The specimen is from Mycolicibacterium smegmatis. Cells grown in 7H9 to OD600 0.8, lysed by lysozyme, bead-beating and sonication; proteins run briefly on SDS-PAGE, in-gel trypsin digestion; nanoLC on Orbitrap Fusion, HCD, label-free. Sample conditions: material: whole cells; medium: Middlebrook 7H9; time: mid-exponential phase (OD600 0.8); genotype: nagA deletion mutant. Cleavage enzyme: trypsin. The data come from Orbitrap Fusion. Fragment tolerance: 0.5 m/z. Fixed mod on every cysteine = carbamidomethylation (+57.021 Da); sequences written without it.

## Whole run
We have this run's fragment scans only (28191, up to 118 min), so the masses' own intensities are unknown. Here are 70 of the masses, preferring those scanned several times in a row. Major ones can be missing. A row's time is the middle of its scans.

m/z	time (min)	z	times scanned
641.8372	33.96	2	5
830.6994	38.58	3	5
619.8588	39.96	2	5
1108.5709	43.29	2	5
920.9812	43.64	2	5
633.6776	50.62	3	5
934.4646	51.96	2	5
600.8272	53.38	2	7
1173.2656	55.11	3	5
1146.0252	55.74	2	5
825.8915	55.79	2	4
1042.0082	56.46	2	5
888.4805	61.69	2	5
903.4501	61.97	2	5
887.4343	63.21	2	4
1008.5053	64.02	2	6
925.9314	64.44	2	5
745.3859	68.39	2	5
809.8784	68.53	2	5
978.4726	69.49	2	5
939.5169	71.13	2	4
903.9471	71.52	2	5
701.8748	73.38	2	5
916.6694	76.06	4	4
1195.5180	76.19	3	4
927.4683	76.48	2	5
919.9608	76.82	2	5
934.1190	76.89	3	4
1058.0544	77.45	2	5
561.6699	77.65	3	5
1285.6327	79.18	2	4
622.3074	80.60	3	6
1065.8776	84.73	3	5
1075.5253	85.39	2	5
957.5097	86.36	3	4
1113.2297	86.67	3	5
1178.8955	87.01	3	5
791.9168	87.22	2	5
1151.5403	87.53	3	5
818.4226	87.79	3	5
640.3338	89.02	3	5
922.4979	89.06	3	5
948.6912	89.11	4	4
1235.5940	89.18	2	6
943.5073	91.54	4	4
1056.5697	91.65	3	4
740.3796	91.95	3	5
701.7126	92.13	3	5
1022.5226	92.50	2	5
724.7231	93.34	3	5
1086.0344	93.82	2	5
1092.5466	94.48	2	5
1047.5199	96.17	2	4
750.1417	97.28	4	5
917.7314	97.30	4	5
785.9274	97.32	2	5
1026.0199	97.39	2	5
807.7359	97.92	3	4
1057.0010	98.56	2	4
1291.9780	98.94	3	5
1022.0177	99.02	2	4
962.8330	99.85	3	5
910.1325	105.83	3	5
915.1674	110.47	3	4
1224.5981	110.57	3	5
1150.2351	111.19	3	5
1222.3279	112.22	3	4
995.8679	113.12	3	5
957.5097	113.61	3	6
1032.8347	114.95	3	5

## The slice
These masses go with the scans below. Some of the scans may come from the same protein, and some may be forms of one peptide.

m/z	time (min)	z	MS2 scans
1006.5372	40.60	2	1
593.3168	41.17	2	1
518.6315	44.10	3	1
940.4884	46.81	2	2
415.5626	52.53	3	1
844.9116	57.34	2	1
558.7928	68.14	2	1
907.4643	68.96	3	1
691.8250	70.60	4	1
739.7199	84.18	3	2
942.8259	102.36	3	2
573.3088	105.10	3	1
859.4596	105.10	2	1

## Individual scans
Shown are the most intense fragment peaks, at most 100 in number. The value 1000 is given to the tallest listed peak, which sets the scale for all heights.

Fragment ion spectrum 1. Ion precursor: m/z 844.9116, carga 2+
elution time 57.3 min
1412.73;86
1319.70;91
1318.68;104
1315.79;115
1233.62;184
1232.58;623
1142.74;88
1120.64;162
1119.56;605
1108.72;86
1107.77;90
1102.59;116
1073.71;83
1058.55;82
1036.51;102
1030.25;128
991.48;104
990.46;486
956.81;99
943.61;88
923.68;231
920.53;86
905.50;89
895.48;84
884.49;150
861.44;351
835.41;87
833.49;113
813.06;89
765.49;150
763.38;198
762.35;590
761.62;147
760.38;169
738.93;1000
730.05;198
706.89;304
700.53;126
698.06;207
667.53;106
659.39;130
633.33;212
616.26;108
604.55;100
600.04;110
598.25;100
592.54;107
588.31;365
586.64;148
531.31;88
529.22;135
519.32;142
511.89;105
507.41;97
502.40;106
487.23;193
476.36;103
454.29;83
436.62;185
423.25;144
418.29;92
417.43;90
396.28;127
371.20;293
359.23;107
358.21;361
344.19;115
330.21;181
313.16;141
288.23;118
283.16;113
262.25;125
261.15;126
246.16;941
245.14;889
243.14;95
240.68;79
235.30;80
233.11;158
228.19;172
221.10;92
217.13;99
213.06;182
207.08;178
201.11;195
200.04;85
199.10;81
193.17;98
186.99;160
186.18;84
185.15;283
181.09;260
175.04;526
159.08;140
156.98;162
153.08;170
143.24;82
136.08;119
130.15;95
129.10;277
Possible identities:
* VLPM[Oxidation]IEEVENTGDAR	almost certain, 99%
Source protein: citrate synthase (unknown stereospecificity) (MSMEG_5676, A0R421)
Peak labels: 175.04 (y(1)), 185.15 (a(2)), 213.06 (b(2)), 228.19 (y(2)-H2O), 246.16 (y(2)), 344.19 (y(3)-NH3), 418.29 (y(4)), 519.32 (y(5)), 616.26 (y(6)-NH3), 633.33 (y(6)), 738.93 (y(13)++), 762.35 (y(7)), 763.38 (y(7) isotope), 861.44 (y(8)), 990.46 (y(9)), 991.48 (y(9) isotope), 1119.56 (y(10)), 1120.64 (y(10) isotope), 1232.58 (y(11)), 1233.62 (y(11) isotope)

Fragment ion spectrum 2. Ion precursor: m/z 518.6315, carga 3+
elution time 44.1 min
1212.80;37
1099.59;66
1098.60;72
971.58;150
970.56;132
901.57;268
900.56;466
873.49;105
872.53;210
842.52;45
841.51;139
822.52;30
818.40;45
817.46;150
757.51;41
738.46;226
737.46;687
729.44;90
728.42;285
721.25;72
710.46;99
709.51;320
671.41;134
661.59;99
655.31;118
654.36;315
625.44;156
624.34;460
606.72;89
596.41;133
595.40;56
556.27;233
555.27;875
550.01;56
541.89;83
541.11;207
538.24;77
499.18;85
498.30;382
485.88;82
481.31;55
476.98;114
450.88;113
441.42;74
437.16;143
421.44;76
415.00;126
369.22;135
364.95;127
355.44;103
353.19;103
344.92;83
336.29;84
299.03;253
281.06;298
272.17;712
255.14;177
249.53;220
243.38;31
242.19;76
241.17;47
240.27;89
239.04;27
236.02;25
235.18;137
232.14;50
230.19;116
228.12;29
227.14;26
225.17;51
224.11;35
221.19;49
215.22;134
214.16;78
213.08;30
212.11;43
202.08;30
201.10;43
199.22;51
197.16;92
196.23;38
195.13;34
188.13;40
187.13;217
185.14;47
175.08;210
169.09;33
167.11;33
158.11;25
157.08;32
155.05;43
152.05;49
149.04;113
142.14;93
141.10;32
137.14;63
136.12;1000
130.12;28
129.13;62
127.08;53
Possible identities:
* LVRPSAIYVGPEPR	almost certain, 99%
Source protein: citrate synthase (unknown stereospecificity) (MSMEG_5676, A0R421)
Peak labels: 136.12 (imm. Y), 157.08 (y(1)-H2O), 175.08 (y(1)), 195.13 (b(2)-H2O), 201.10 (y(3)++), 255.14 (y(2)-NH3), 272.17 (y(2)), 369.22 (b(3) or b(7)++), 450.88 (b(8)++), 498.30 (y(4)), 499.18 (y(4) isotope), 538.24 (y(5)-NH3), 555.27 (y(5)), 556.27 (y(5) isotope), 596.41 (a(6)), 624.34 (b(6)), 625.44 (b(6) isotope), 654.36 (y(6)), 655.31 (y(6) isotope), 671.41 (y(12)++), 737.46 (b(7)), 738.46 (b(7) isotope), 817.46 (y(7)), 818.40 (y(7) isotope), 900.56 (b(8)), 901.57 (b(8) isotope)

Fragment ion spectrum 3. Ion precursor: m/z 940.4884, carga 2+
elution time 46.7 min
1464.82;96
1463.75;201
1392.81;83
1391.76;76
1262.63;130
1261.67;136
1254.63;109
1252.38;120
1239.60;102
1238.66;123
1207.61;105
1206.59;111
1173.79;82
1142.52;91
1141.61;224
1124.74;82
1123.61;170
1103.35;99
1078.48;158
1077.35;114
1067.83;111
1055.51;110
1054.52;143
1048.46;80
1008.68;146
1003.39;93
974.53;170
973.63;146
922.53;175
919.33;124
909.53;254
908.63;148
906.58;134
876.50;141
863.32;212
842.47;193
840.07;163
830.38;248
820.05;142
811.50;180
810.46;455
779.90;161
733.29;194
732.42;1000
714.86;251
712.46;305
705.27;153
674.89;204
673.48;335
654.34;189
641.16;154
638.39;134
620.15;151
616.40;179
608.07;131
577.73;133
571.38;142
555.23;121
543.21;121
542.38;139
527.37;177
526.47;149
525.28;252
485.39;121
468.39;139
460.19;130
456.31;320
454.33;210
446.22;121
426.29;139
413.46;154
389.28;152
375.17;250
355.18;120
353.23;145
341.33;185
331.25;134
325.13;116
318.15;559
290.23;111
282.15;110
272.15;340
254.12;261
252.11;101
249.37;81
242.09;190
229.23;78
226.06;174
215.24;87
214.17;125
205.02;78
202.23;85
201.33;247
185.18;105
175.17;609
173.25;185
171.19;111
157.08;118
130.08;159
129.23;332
Possible identities:
* IGM[Oxidation]VPQDDVVHGQLTVR	almost certain, 99%
Source protein: Conserved transmembrane ATP-binding protein ABC transporter (MSMEI_1603, I7G4H0)
Peak labels: 157.08 (y(1)-H2O), 171.19 (b(2)), 175.17 (y(1)), 290.23 (a(3)), 318.15 (b(3)), 375.17 (y(3)), 389.28 (a(4)), 616.40 (y(5)), 673.48 (y(6)), 732.42 (y(13)++), 810.46 (y(7)), 811.50 (y(7) isotope), 909.53 (y(8)), 1008.68 (y(9)), 1123.61 (y(10)), 1124.74 (y(10) isotope), 1238.66 (y(11)), 1239.60 (y(11) isotope), 1392.81 (b(13)), 1463.75 (y(13)), 1464.82 (y(13) isotope)

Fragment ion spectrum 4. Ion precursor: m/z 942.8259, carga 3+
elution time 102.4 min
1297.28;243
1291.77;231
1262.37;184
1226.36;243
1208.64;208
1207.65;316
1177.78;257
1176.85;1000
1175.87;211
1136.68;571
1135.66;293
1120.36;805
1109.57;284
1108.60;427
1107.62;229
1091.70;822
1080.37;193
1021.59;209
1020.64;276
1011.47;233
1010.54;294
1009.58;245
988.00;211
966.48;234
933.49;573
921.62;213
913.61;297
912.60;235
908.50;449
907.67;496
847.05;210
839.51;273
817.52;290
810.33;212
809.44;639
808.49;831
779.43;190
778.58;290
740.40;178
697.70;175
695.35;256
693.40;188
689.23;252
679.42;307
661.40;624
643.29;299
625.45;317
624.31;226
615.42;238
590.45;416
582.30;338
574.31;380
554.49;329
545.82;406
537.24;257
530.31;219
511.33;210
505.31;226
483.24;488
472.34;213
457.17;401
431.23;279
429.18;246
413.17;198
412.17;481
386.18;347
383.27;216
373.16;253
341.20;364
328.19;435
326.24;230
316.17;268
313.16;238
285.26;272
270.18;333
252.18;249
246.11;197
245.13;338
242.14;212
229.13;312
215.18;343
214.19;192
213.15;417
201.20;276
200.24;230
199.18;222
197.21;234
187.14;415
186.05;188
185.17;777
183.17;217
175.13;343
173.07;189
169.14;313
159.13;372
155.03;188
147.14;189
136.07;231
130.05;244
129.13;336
Possible identities:
* VDSAVLHDGDVVTIGNVDLVFSGGTLAR	almost certain, 99%
Source protein: Conserved transmembrane ATP-binding protein ABC transporter (MSMEI_1603, I7G4H0)
Peak labels: 175.13 (y(1)), 187.14 (a(2)), 215.18 (b(2)), 373.16 (b(4)), 472.34 (b(5)), 505.31 (b(10)++), 574.31 (y(6)), 661.40 (y(7)), 808.49 (y(8)), 907.67 (y(9)), 1009.58 (b(10)), 1020.64 (y(10)), 1021.59 (y(10) isotope), 1108.60 (b(11)), 1109.57 (b(11) isotope), 1135.66 (y(11)), 1207.65 (b(12)), 1208.64 (b(12) isotope)

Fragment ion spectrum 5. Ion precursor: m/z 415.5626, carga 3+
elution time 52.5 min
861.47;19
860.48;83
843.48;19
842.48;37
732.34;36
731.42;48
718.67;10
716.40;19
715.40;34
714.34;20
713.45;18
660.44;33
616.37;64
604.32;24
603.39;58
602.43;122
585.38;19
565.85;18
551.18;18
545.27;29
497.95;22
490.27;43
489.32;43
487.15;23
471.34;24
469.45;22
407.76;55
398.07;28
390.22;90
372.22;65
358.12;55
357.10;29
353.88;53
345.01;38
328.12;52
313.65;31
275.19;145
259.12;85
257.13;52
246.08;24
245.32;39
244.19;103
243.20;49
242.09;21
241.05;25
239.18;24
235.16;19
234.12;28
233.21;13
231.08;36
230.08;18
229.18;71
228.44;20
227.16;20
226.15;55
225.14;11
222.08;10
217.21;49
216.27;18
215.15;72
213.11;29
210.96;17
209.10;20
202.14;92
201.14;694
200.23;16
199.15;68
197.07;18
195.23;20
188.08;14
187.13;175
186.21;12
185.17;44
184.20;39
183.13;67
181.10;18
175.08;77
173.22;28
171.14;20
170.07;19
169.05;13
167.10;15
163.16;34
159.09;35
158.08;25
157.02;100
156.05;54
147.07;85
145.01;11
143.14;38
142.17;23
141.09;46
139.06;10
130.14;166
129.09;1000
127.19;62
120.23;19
Possible identities:
* GVDIEELVDKK	almost certain, 99%
Source protein: citrate synthase (unknown stereospecificity) (MSMEG_5676, A0R421)
Peak labels: 129.09 (a(2) or y(1)-H2O), 147.07 (y(1)), 157.02 (b(2)), 201.14 (y(5)+++), 244.19 (a(3)), 275.19 (y(2)), 372.22 (y(3)-H2O), 390.22 (y(3)), 489.32 (y(4)), 602.43 (y(5)), 603.39 (y(5) isotope), 731.42 (y(6)), 860.48 (y(7)), 861.47 (y(7) isotope)

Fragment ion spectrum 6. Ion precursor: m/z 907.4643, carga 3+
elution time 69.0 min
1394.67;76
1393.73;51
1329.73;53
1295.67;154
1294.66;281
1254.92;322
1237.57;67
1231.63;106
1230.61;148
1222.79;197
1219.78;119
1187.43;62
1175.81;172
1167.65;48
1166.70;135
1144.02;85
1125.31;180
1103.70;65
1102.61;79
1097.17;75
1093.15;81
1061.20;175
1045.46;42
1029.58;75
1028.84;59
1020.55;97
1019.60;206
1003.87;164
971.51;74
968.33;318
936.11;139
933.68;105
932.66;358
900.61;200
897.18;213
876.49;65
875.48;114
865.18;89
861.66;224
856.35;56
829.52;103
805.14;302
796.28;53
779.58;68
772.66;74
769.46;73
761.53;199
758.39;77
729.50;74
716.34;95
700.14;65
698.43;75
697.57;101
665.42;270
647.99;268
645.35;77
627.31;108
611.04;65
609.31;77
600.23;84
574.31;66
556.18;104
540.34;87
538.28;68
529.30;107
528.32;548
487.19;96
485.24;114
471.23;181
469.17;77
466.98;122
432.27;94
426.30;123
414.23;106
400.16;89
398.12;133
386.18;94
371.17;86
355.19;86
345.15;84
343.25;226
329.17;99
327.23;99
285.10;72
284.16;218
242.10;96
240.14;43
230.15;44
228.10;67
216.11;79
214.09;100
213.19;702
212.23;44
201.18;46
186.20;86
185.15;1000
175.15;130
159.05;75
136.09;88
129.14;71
Possible identities:
* VIASTGADAAAALSGAVGAM[Oxidation]SGPLHGGAPAR	almost certain, 99%
Source protein: citrate synthase (unknown stereospecificity) (MSMEG_5676, A0R421)
Peak labels: 175.15 (y(1)), 185.15 (a(2)), 213.19 (b(2)), 228.10 (y(2)-H2O), 284.16 (b(3)), 343.25 (y(3)), 371.17 (b(4)), 414.23 (y(4)), 466.98 (y(10)++), 471.23 (y(5)), 528.32 (y(6)), 647.99 (y(14)++), 665.42 (y(7)), 697.57 (y(15)++), 758.39 (a(9)), 761.53 (y(17)++), 805.14 (y(18)++), 861.66 (y(19)++), 875.48 (y(9)), 876.49 (y(9) isotope), 897.18 (y(20)++), 932.66 (y(21)++ or y(10)), 968.33 (y(22)++), 971.51 (a(12)), 1003.87 (y(23)++), 1019.60 (y(11)), 1020.55 (y(11) isotope), 1061.20 (y(24)++), 1125.31 (y(26)++), 1166.70 (y(12) or y(27)-H2O++), 1175.81 (y(27)++), 1237.57 (y(13)), 1254.92 (y(29)++), 1294.66 (y(14)), 1295.67 (y(14) isotope), 1393.73 (y(15))

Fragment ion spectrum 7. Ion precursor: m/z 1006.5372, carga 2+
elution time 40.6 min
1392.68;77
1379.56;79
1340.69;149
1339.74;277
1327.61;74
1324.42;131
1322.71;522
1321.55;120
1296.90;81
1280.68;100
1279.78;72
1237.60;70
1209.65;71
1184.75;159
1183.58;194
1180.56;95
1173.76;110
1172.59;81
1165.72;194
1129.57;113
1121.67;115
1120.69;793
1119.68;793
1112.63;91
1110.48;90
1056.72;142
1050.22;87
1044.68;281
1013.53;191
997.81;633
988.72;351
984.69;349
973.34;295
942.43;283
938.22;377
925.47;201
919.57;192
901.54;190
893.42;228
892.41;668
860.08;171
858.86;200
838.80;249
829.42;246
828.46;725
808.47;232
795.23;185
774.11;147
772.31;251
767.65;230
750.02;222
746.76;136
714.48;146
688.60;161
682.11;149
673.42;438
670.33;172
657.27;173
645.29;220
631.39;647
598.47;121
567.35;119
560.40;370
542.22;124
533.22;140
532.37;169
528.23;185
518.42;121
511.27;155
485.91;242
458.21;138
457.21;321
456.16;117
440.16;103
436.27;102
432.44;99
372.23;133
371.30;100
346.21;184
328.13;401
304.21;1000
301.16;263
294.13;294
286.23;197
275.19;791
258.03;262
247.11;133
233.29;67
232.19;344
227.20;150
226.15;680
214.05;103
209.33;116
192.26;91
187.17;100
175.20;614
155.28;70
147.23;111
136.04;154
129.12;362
Possible identities:
* HHATLIPLPGGTEIRDER	almost certain, 99%
Source protein: Conserved transmembrane ATP-binding protein ABC transporter (MSMEI_1603, I7G4H0)
Peak labels: 175.20 (y(1)), 247.11 (a(2)), 275.19 (b(2)), 286.23 (y(2)-H2O), 304.21 (y(2)), 328.13 (b(3)-H2O), 346.21 (b(3)), 532.37 (a(5)), 560.40 (b(5)), 670.33 (y(12)++ or y(5)-H2O), 673.42 (b(6)), 938.22 (y(17)++), 997.81 (p-H2O++), 1112.63 (y(10)-NH3), 1129.57 (y(10)), 1322.71 (y(12)-NH3), 1339.74 (y(12)), 1340.69 (y(12) isotope)

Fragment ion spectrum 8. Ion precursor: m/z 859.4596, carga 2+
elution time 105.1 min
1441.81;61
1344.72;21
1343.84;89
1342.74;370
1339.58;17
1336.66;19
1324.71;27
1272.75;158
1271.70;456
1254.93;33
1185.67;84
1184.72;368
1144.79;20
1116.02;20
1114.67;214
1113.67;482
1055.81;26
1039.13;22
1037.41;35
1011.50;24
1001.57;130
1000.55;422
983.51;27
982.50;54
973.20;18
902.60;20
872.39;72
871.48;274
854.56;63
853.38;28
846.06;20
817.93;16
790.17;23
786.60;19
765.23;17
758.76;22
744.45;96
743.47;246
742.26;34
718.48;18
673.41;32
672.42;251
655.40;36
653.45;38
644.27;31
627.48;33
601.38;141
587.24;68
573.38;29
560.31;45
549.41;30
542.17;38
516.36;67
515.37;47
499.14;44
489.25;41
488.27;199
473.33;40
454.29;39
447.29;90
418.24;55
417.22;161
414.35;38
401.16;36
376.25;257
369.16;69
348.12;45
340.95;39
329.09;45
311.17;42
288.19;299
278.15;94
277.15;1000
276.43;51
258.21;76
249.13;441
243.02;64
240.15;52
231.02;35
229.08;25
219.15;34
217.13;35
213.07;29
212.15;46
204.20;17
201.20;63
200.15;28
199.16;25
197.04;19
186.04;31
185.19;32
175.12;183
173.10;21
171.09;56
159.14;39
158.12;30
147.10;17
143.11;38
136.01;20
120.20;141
Possible identities:
* FEVASALEQAALAELR	almost certain, 99%
Source protein: citrate synthase (unknown stereospecificity) (MSMEG_5676, A0R421)
Peak labels: 158.12 (y(1)-NH3), 175.12 (y(1)), 249.13 (a(2)), 277.15 (b(2)), 288.19 (y(2)), 348.12 (a(3)), 376.25 (b(3)), 417.22 (y(3)), 418.24 (y(3) isotope), 447.29 (b(4)), 488.27 (y(4)), 489.25 (y(4) isotope), 516.36 (b(5)-H2O), 587.24 (b(6)-H2O), 601.38 (y(5)), 655.40 (y(6)-NH3), 672.42 (y(6)), 673.41 (y(6) isotope), 718.48 (b(7)), 743.47 (y(7)), 744.45 (y(7) isotope), 854.56 (y(8)-NH3), 871.48 (y(8)), 872.39 (y(8) isotope), 982.50 (y(9)-H2O), 1000.55 (y(9)), 1001.57 (y(9) isotope), 1113.67 (y(10)), 1114.67 (y(10) isotope), 1184.72 (y(11)), 1185.67 (y(11) isotope), 1271.70 (y(12)), 1272.75 (y(12) isotope), 1324.71 (y(13)-H2O), 1342.74 (y(13)), 1343.84 (y(13) isotope), 1441.81 (y(14))

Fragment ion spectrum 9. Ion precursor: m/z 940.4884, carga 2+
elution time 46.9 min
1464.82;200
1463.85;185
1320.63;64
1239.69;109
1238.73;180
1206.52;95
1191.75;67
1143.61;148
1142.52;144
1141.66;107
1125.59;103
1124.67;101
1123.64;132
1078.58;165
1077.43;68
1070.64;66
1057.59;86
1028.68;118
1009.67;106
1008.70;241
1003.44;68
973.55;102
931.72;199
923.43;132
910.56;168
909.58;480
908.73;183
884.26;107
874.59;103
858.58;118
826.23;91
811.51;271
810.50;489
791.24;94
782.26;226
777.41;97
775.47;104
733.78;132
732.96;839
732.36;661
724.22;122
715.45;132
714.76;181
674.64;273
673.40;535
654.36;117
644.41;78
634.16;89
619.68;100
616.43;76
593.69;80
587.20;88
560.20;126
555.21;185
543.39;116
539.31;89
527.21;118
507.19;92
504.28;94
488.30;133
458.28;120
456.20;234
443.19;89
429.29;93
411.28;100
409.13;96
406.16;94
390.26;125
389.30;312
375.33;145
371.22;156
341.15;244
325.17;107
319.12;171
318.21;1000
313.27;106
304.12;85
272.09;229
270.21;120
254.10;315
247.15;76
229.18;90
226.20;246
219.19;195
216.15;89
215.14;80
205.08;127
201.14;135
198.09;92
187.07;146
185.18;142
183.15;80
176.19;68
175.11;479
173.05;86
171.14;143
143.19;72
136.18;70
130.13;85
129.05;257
The same precursor as scan 3 and at about the same time. The peaks in common include that scan's y(6), y(7), y(8), y(9), y(10), y(11), y(13) and y(13)++.
Possible identities:
* IGM[Oxidation]VPQDDVVHGQLTVR	almost certain, 99%
Source protein: Conserved transmembrane ATP-binding protein ABC transporter (MSMEI_1603, I7G4H0)
Peak labels: 143.19 (a(2)), 171.14 (b(2)), 175.11 (y(1)), 318.21 (b(3)), 375.33 (y(3)), 389.30 (a(4)), 488.30 (y(4)), 616.43 (y(5)), 673.40 (y(6)), 732.36 (y(13)++), 810.50 (y(7)), 811.51 (y(7) isotope), 909.58 (y(8)), 910.56 (y(8) isotope), 931.72 (p-H2O++), 1008.70 (y(9)), 1009.67 (y(9) isotope), 1070.64 (b(10)), 1123.64 (y(10)), 1124.67 (y(10) isotope), 1238.73 (y(11)), 1239.69 (y(11) isotope), 1463.85 (y(13)), 1464.82 (y(13) isotope)

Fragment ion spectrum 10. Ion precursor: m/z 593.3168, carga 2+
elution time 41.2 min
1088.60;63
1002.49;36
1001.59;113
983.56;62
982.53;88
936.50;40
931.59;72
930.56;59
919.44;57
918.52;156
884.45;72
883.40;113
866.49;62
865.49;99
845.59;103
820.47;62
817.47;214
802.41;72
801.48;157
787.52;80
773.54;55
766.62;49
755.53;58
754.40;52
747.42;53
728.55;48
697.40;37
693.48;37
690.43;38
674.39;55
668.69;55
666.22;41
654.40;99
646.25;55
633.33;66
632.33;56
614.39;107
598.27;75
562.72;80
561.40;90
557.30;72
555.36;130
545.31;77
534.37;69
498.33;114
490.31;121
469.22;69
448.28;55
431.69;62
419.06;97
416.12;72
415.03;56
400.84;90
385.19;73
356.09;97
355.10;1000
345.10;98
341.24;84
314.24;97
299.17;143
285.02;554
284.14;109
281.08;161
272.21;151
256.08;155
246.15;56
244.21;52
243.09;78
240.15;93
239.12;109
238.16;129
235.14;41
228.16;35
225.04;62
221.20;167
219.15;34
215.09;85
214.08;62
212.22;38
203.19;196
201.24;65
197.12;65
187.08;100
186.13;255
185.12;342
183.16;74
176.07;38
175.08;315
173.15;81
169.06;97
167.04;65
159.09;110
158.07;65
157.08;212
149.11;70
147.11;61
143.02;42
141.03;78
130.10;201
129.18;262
Relative to scan 2, this peptide measures about 368.25 Da lighter. Shared peaks include that scan's y(1), y(2), y(4), y(5), y(6) and y(7). Moved by the same mass: scan 2's b(6) to 256.08 (b(3) here).
Possible identities:
* PSAIYVGPEPR	almost certain, 99%
Source protein: citrate synthase (unknown stereospecificity) (MSMEG_5676, A0R421)
Peak labels: 157.08 (a(2) or y(1)-H2O), 167.04 (b(2)-H2O), 175.08 (y(1)), 185.12 (b(2)), 228.16 (a(3)), 238.16 (b(3)-H2O), 256.08 (b(3)), 272.21 (y(2)), 341.24 (a(4)), 498.33 (y(4)), 555.36 (y(5)), 654.40 (y(6)), 817.47 (y(7)), 930.56 (y(8)), 1001.59 (y(9)), 1002.49 (y(9) isotope), 1088.60 (y(10))

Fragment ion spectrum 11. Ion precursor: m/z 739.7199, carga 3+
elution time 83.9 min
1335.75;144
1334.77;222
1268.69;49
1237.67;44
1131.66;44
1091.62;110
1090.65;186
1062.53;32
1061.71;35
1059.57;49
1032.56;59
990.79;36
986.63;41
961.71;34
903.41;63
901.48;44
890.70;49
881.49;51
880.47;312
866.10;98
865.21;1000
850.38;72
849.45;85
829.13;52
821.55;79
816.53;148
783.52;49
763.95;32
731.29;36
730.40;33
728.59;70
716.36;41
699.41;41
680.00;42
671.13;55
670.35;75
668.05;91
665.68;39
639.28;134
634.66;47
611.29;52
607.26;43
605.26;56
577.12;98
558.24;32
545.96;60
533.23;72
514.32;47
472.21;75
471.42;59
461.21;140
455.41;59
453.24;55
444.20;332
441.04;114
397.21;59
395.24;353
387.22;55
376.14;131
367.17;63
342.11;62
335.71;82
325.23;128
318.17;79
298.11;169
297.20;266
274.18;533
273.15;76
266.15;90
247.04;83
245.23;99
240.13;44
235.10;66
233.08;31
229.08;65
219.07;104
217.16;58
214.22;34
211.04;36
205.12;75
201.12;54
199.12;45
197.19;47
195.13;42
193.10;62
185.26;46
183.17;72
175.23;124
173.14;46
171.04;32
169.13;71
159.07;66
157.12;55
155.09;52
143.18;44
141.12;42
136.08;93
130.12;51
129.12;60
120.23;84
Possible identities:
* FGNGLPPAEPFPLPIHSGDVR	almost certain, 99%
Source protein: citrate synthase (unknown stereospecificity) (MSMEG_5676, A0R421)
Peak labels: 157.12 (y(1)-H2O), 175.23 (y(1)), 205.12 (b(2)), 245.23 (b(5)++), 274.18 (y(2)), 335.71 (y(6)++), 376.14 (b(4)), 441.04 (y(8)++), 461.21 (a(5)), 472.21 (b(5)-NH3), 533.23 (y(5)), 545.96 (y(10)++), 577.12 (y(16)+++), 668.05 (y(12)++), 670.35 (y(6)), 783.52 (y(7)), 816.53 (y(15)++), 865.21 (y(16)++), 880.47 (y(8)), 881.49 (y(8) isotope), 1090.65 (y(10)), 1091.62 (y(10) isotope), 1237.67 (y(11)), 1334.77 (y(12)), 1335.75 (y(12) isotope)

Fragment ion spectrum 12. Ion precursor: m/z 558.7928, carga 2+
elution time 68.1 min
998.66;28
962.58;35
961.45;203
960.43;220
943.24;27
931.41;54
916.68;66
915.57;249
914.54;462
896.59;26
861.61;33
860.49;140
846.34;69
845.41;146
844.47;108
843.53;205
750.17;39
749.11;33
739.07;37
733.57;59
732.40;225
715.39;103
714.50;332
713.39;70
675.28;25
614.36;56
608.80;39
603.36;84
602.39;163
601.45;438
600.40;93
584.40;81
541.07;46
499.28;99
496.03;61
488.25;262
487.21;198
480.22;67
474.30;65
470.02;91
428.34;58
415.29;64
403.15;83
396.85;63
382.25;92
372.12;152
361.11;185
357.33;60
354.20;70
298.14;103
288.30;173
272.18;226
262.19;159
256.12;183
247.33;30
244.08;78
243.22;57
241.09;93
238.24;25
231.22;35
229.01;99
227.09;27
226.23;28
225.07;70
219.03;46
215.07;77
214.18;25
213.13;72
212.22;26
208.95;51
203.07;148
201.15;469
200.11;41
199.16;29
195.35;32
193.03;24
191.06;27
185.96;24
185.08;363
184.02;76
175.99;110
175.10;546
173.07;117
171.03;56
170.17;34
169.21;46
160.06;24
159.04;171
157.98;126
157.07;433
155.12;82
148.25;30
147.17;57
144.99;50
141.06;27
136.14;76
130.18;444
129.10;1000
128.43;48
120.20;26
Against scan 5, the neutral mass is about 128.09 Da lighter. Shared peaks include that scan's b(2) and y(1). Shifted by that mass: that scan's y(3) to 262.19 (y(2) here), y(4) to 361.11 (y(3) here), y(5) to 474.30 (y(4) here), y(7) to 732.40 (y(6) here).
Possible identities:
* GVDIEELVDK	almost certain, 99%
Source protein: citrate synthase (unknown stereospecificity) (MSMEG_5676, A0R421)
Peak labels: 129.10 (a(2)), 147.17 (y(1)), 157.07 (b(2)), 262.19 (y(2)), 272.18 (b(3)), 361.11 (y(3)), 474.30 (y(4)), 732.40 (y(6)), 733.57 (y(6) isotope), 845.41 (y(7)), 846.34 (y(7) isotope), 960.43 (y(8))

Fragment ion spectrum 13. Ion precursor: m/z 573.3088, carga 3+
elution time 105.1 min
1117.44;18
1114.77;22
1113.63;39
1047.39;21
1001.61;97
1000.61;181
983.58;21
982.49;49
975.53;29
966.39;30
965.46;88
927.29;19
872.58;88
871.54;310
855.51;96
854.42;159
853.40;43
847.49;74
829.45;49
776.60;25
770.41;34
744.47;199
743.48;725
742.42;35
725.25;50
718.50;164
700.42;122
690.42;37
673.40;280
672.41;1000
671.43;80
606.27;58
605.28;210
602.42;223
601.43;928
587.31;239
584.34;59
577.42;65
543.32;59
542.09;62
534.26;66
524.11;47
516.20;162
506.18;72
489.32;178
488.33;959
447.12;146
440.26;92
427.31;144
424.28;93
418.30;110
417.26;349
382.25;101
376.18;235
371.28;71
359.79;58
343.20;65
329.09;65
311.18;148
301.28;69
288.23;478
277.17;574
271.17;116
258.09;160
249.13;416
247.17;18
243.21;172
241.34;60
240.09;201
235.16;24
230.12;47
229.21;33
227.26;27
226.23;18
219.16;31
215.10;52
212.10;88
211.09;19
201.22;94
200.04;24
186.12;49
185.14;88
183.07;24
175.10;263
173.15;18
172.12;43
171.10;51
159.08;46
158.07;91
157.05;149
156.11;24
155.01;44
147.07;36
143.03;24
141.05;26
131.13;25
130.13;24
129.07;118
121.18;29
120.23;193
The same neutral mass as scan 8, at another charge and at about the same time. Shared peaks include scan 8's y(3), y(4), y(5), y(6), y(7), y(8), y(9) and y(10).
Possible identities:
* FEVASALEQAALAELR	almost certain, 99%
Source protein: citrate synthase (unknown stereospecificity) (MSMEG_5676, A0R421)
Peak labels: 157.05 (y(1)-H2O), 175.10 (y(1)), 249.13 (a(2)), 271.17 (y(2)-NH3), 277.17 (b(2)), 288.23 (y(2)), 376.18 (b(3)), 417.26 (y(3)), 418.30 (y(3) isotope), 424.28 (b(8)++), 427.31 (y(8)-H2O++), 447.12 (b(4)), 488.33 (y(4)), 489.32 (y(4) isotope), 516.20 (b(5)-H2O), 534.26 (b(5)), 587.31 (b(6)-H2O), 601.43 (y(5)), 602.42 (y(5) isotope), 605.28 (b(6)), 606.27 (b(6) isotope), 672.41 (y(6)), 673.40 (y(6) isotope), 700.42 (b(7)-H2O), 718.50 (b(7)), 743.48 (y(7)), 744.47 (y(7) isotope), 829.45 (b(8)-H2O), 847.49 (b(8)), 871.54 (y(8)), 872.58 (y(8) isotope), 975.53 (b(9)), 1000.61 (y(9)), 1001.61 (y(9) isotope), 1113.63 (y(10)), 1114.77 (y(10) isotope)

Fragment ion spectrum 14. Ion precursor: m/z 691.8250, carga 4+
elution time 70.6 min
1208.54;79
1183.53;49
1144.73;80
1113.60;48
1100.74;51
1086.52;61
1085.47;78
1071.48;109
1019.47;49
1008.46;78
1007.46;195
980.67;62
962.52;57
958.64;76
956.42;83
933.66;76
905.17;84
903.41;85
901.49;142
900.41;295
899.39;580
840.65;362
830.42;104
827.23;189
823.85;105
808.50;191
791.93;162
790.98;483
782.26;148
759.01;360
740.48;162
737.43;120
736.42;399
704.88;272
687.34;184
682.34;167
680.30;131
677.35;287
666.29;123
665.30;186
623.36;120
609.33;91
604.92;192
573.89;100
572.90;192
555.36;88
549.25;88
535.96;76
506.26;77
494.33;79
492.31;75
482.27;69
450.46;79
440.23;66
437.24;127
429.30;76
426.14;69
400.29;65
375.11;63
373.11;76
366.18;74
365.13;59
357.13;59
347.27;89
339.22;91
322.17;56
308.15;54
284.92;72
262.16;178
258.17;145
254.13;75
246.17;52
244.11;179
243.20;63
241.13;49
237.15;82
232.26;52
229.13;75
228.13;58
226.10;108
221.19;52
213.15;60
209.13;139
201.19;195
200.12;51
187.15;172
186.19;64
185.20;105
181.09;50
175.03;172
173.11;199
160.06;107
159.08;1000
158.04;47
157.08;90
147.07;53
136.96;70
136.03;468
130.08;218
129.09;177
Possible identities:
* HVEAIDAYWVTAAEHGM[Oxidation]NASTFTAR	almost certain, 99%
Source protein: citrate synthase (unknown stereospecificity) (MSMEG_5676, A0R421)
Peak labels: 136.03 (imm. Y), 157.08 (y(1)-H2O), 159.08 (imm. W), 175.03 (y(1)), 209.13 (a(2)), 228.13 (y(2)-H2O), 229.13 (y(2)-NH3), 237.15 (b(2)), 246.17 (y(2)), 347.27 (y(3)), 366.18 (b(3)), 437.24 (b(4)), 494.33 (y(4)), 604.92 (y(11)++), 665.30 (b(6)), 682.34 (y(6)), 687.34 (p-H2O++++), 704.88 (y(13)++), 736.42 (b(7)), 737.43 (b(7) isotope), 740.48 (y(14)++), 790.98 (y(15)++), 840.65 (y(16)++ or b(23)+++), 899.39 (b(8)), 900.41 (b(8) isotope), 933.66 (y(17)++), 1071.48 (y(10)), 1208.54 (y(11))

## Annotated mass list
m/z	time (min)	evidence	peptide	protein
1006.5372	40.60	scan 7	HHATLIPLPGGTEIRDER	Conserved transmembrane ATP-binding protein ABC transporter (I7G4H0)
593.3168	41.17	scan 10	PSAIYVGPEPR	citrate synthase (unknown stereospecificity) (A0R421)
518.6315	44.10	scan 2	LVRPSAIYVGPEPR	citrate synthase (unknown stereospecificity) (A0R421)
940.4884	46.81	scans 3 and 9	IGM[Oxidation]VPQDDVVHGQLTVR	Conserved transmembrane ATP-binding protein ABC transporter (I7G4H0)
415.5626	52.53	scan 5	GVDIEELVDKK	citrate synthase (unknown stereospecificity) (A0R421)
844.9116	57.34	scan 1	VLPM[Oxidation]IEEVENTGDAR	citrate synthase (unknown stereospecificity) (A0R421)
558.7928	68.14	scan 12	GVDIEELVDK	citrate synthase (unknown stereospecificity) (A0R421)
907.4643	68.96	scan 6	VIASTGADAAAALSGAVGAM[Oxidation]SGPLHGGAPAR	citrate synthase (unknown stereospecificity) (A0R421)
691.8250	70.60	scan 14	HVEAIDAYWVTAAEHGM[Oxidation]NASTFTAR	citrate synthase (unknown stereospecificity) (A0R421)
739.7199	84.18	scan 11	FGNGLPPAEPFPLPIHSGDVR	citrate synthase (unknown stereospecificity) (A0R421)
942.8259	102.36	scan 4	VDSAVLHDGDVVTIGNVDLVFSGGTLAR	Conserved transmembrane ATP-binding protein ABC transporter (I7G4H0)
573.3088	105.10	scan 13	FEVASALEQAALAELR	citrate synthase (unknown stereospecificity) (A0R421)
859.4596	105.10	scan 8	FEVASALEQAALAELR	citrate synthase (unknown stereospecificity) (A0R421)

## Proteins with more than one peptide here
- Scans 1, 2, 5, 6, 8, 10, 11, 12, 13 and 14: 9 peptides of citrate synthase (unknown stereospecificity) (MSMEG_5676, A0R421). These scans cover residues 36-46, 61-81, 162-232, 275-290 and 345-358 of its 377 residues.
- Scans 3, 4, 7 and 9: 3 peptides of Conserved transmembrane ATP-binding protein ABC transporter (MSMEI_1603, I7G4H0). These scans cover residues 283-300, 312-339 and 427-443 of its 902 residues.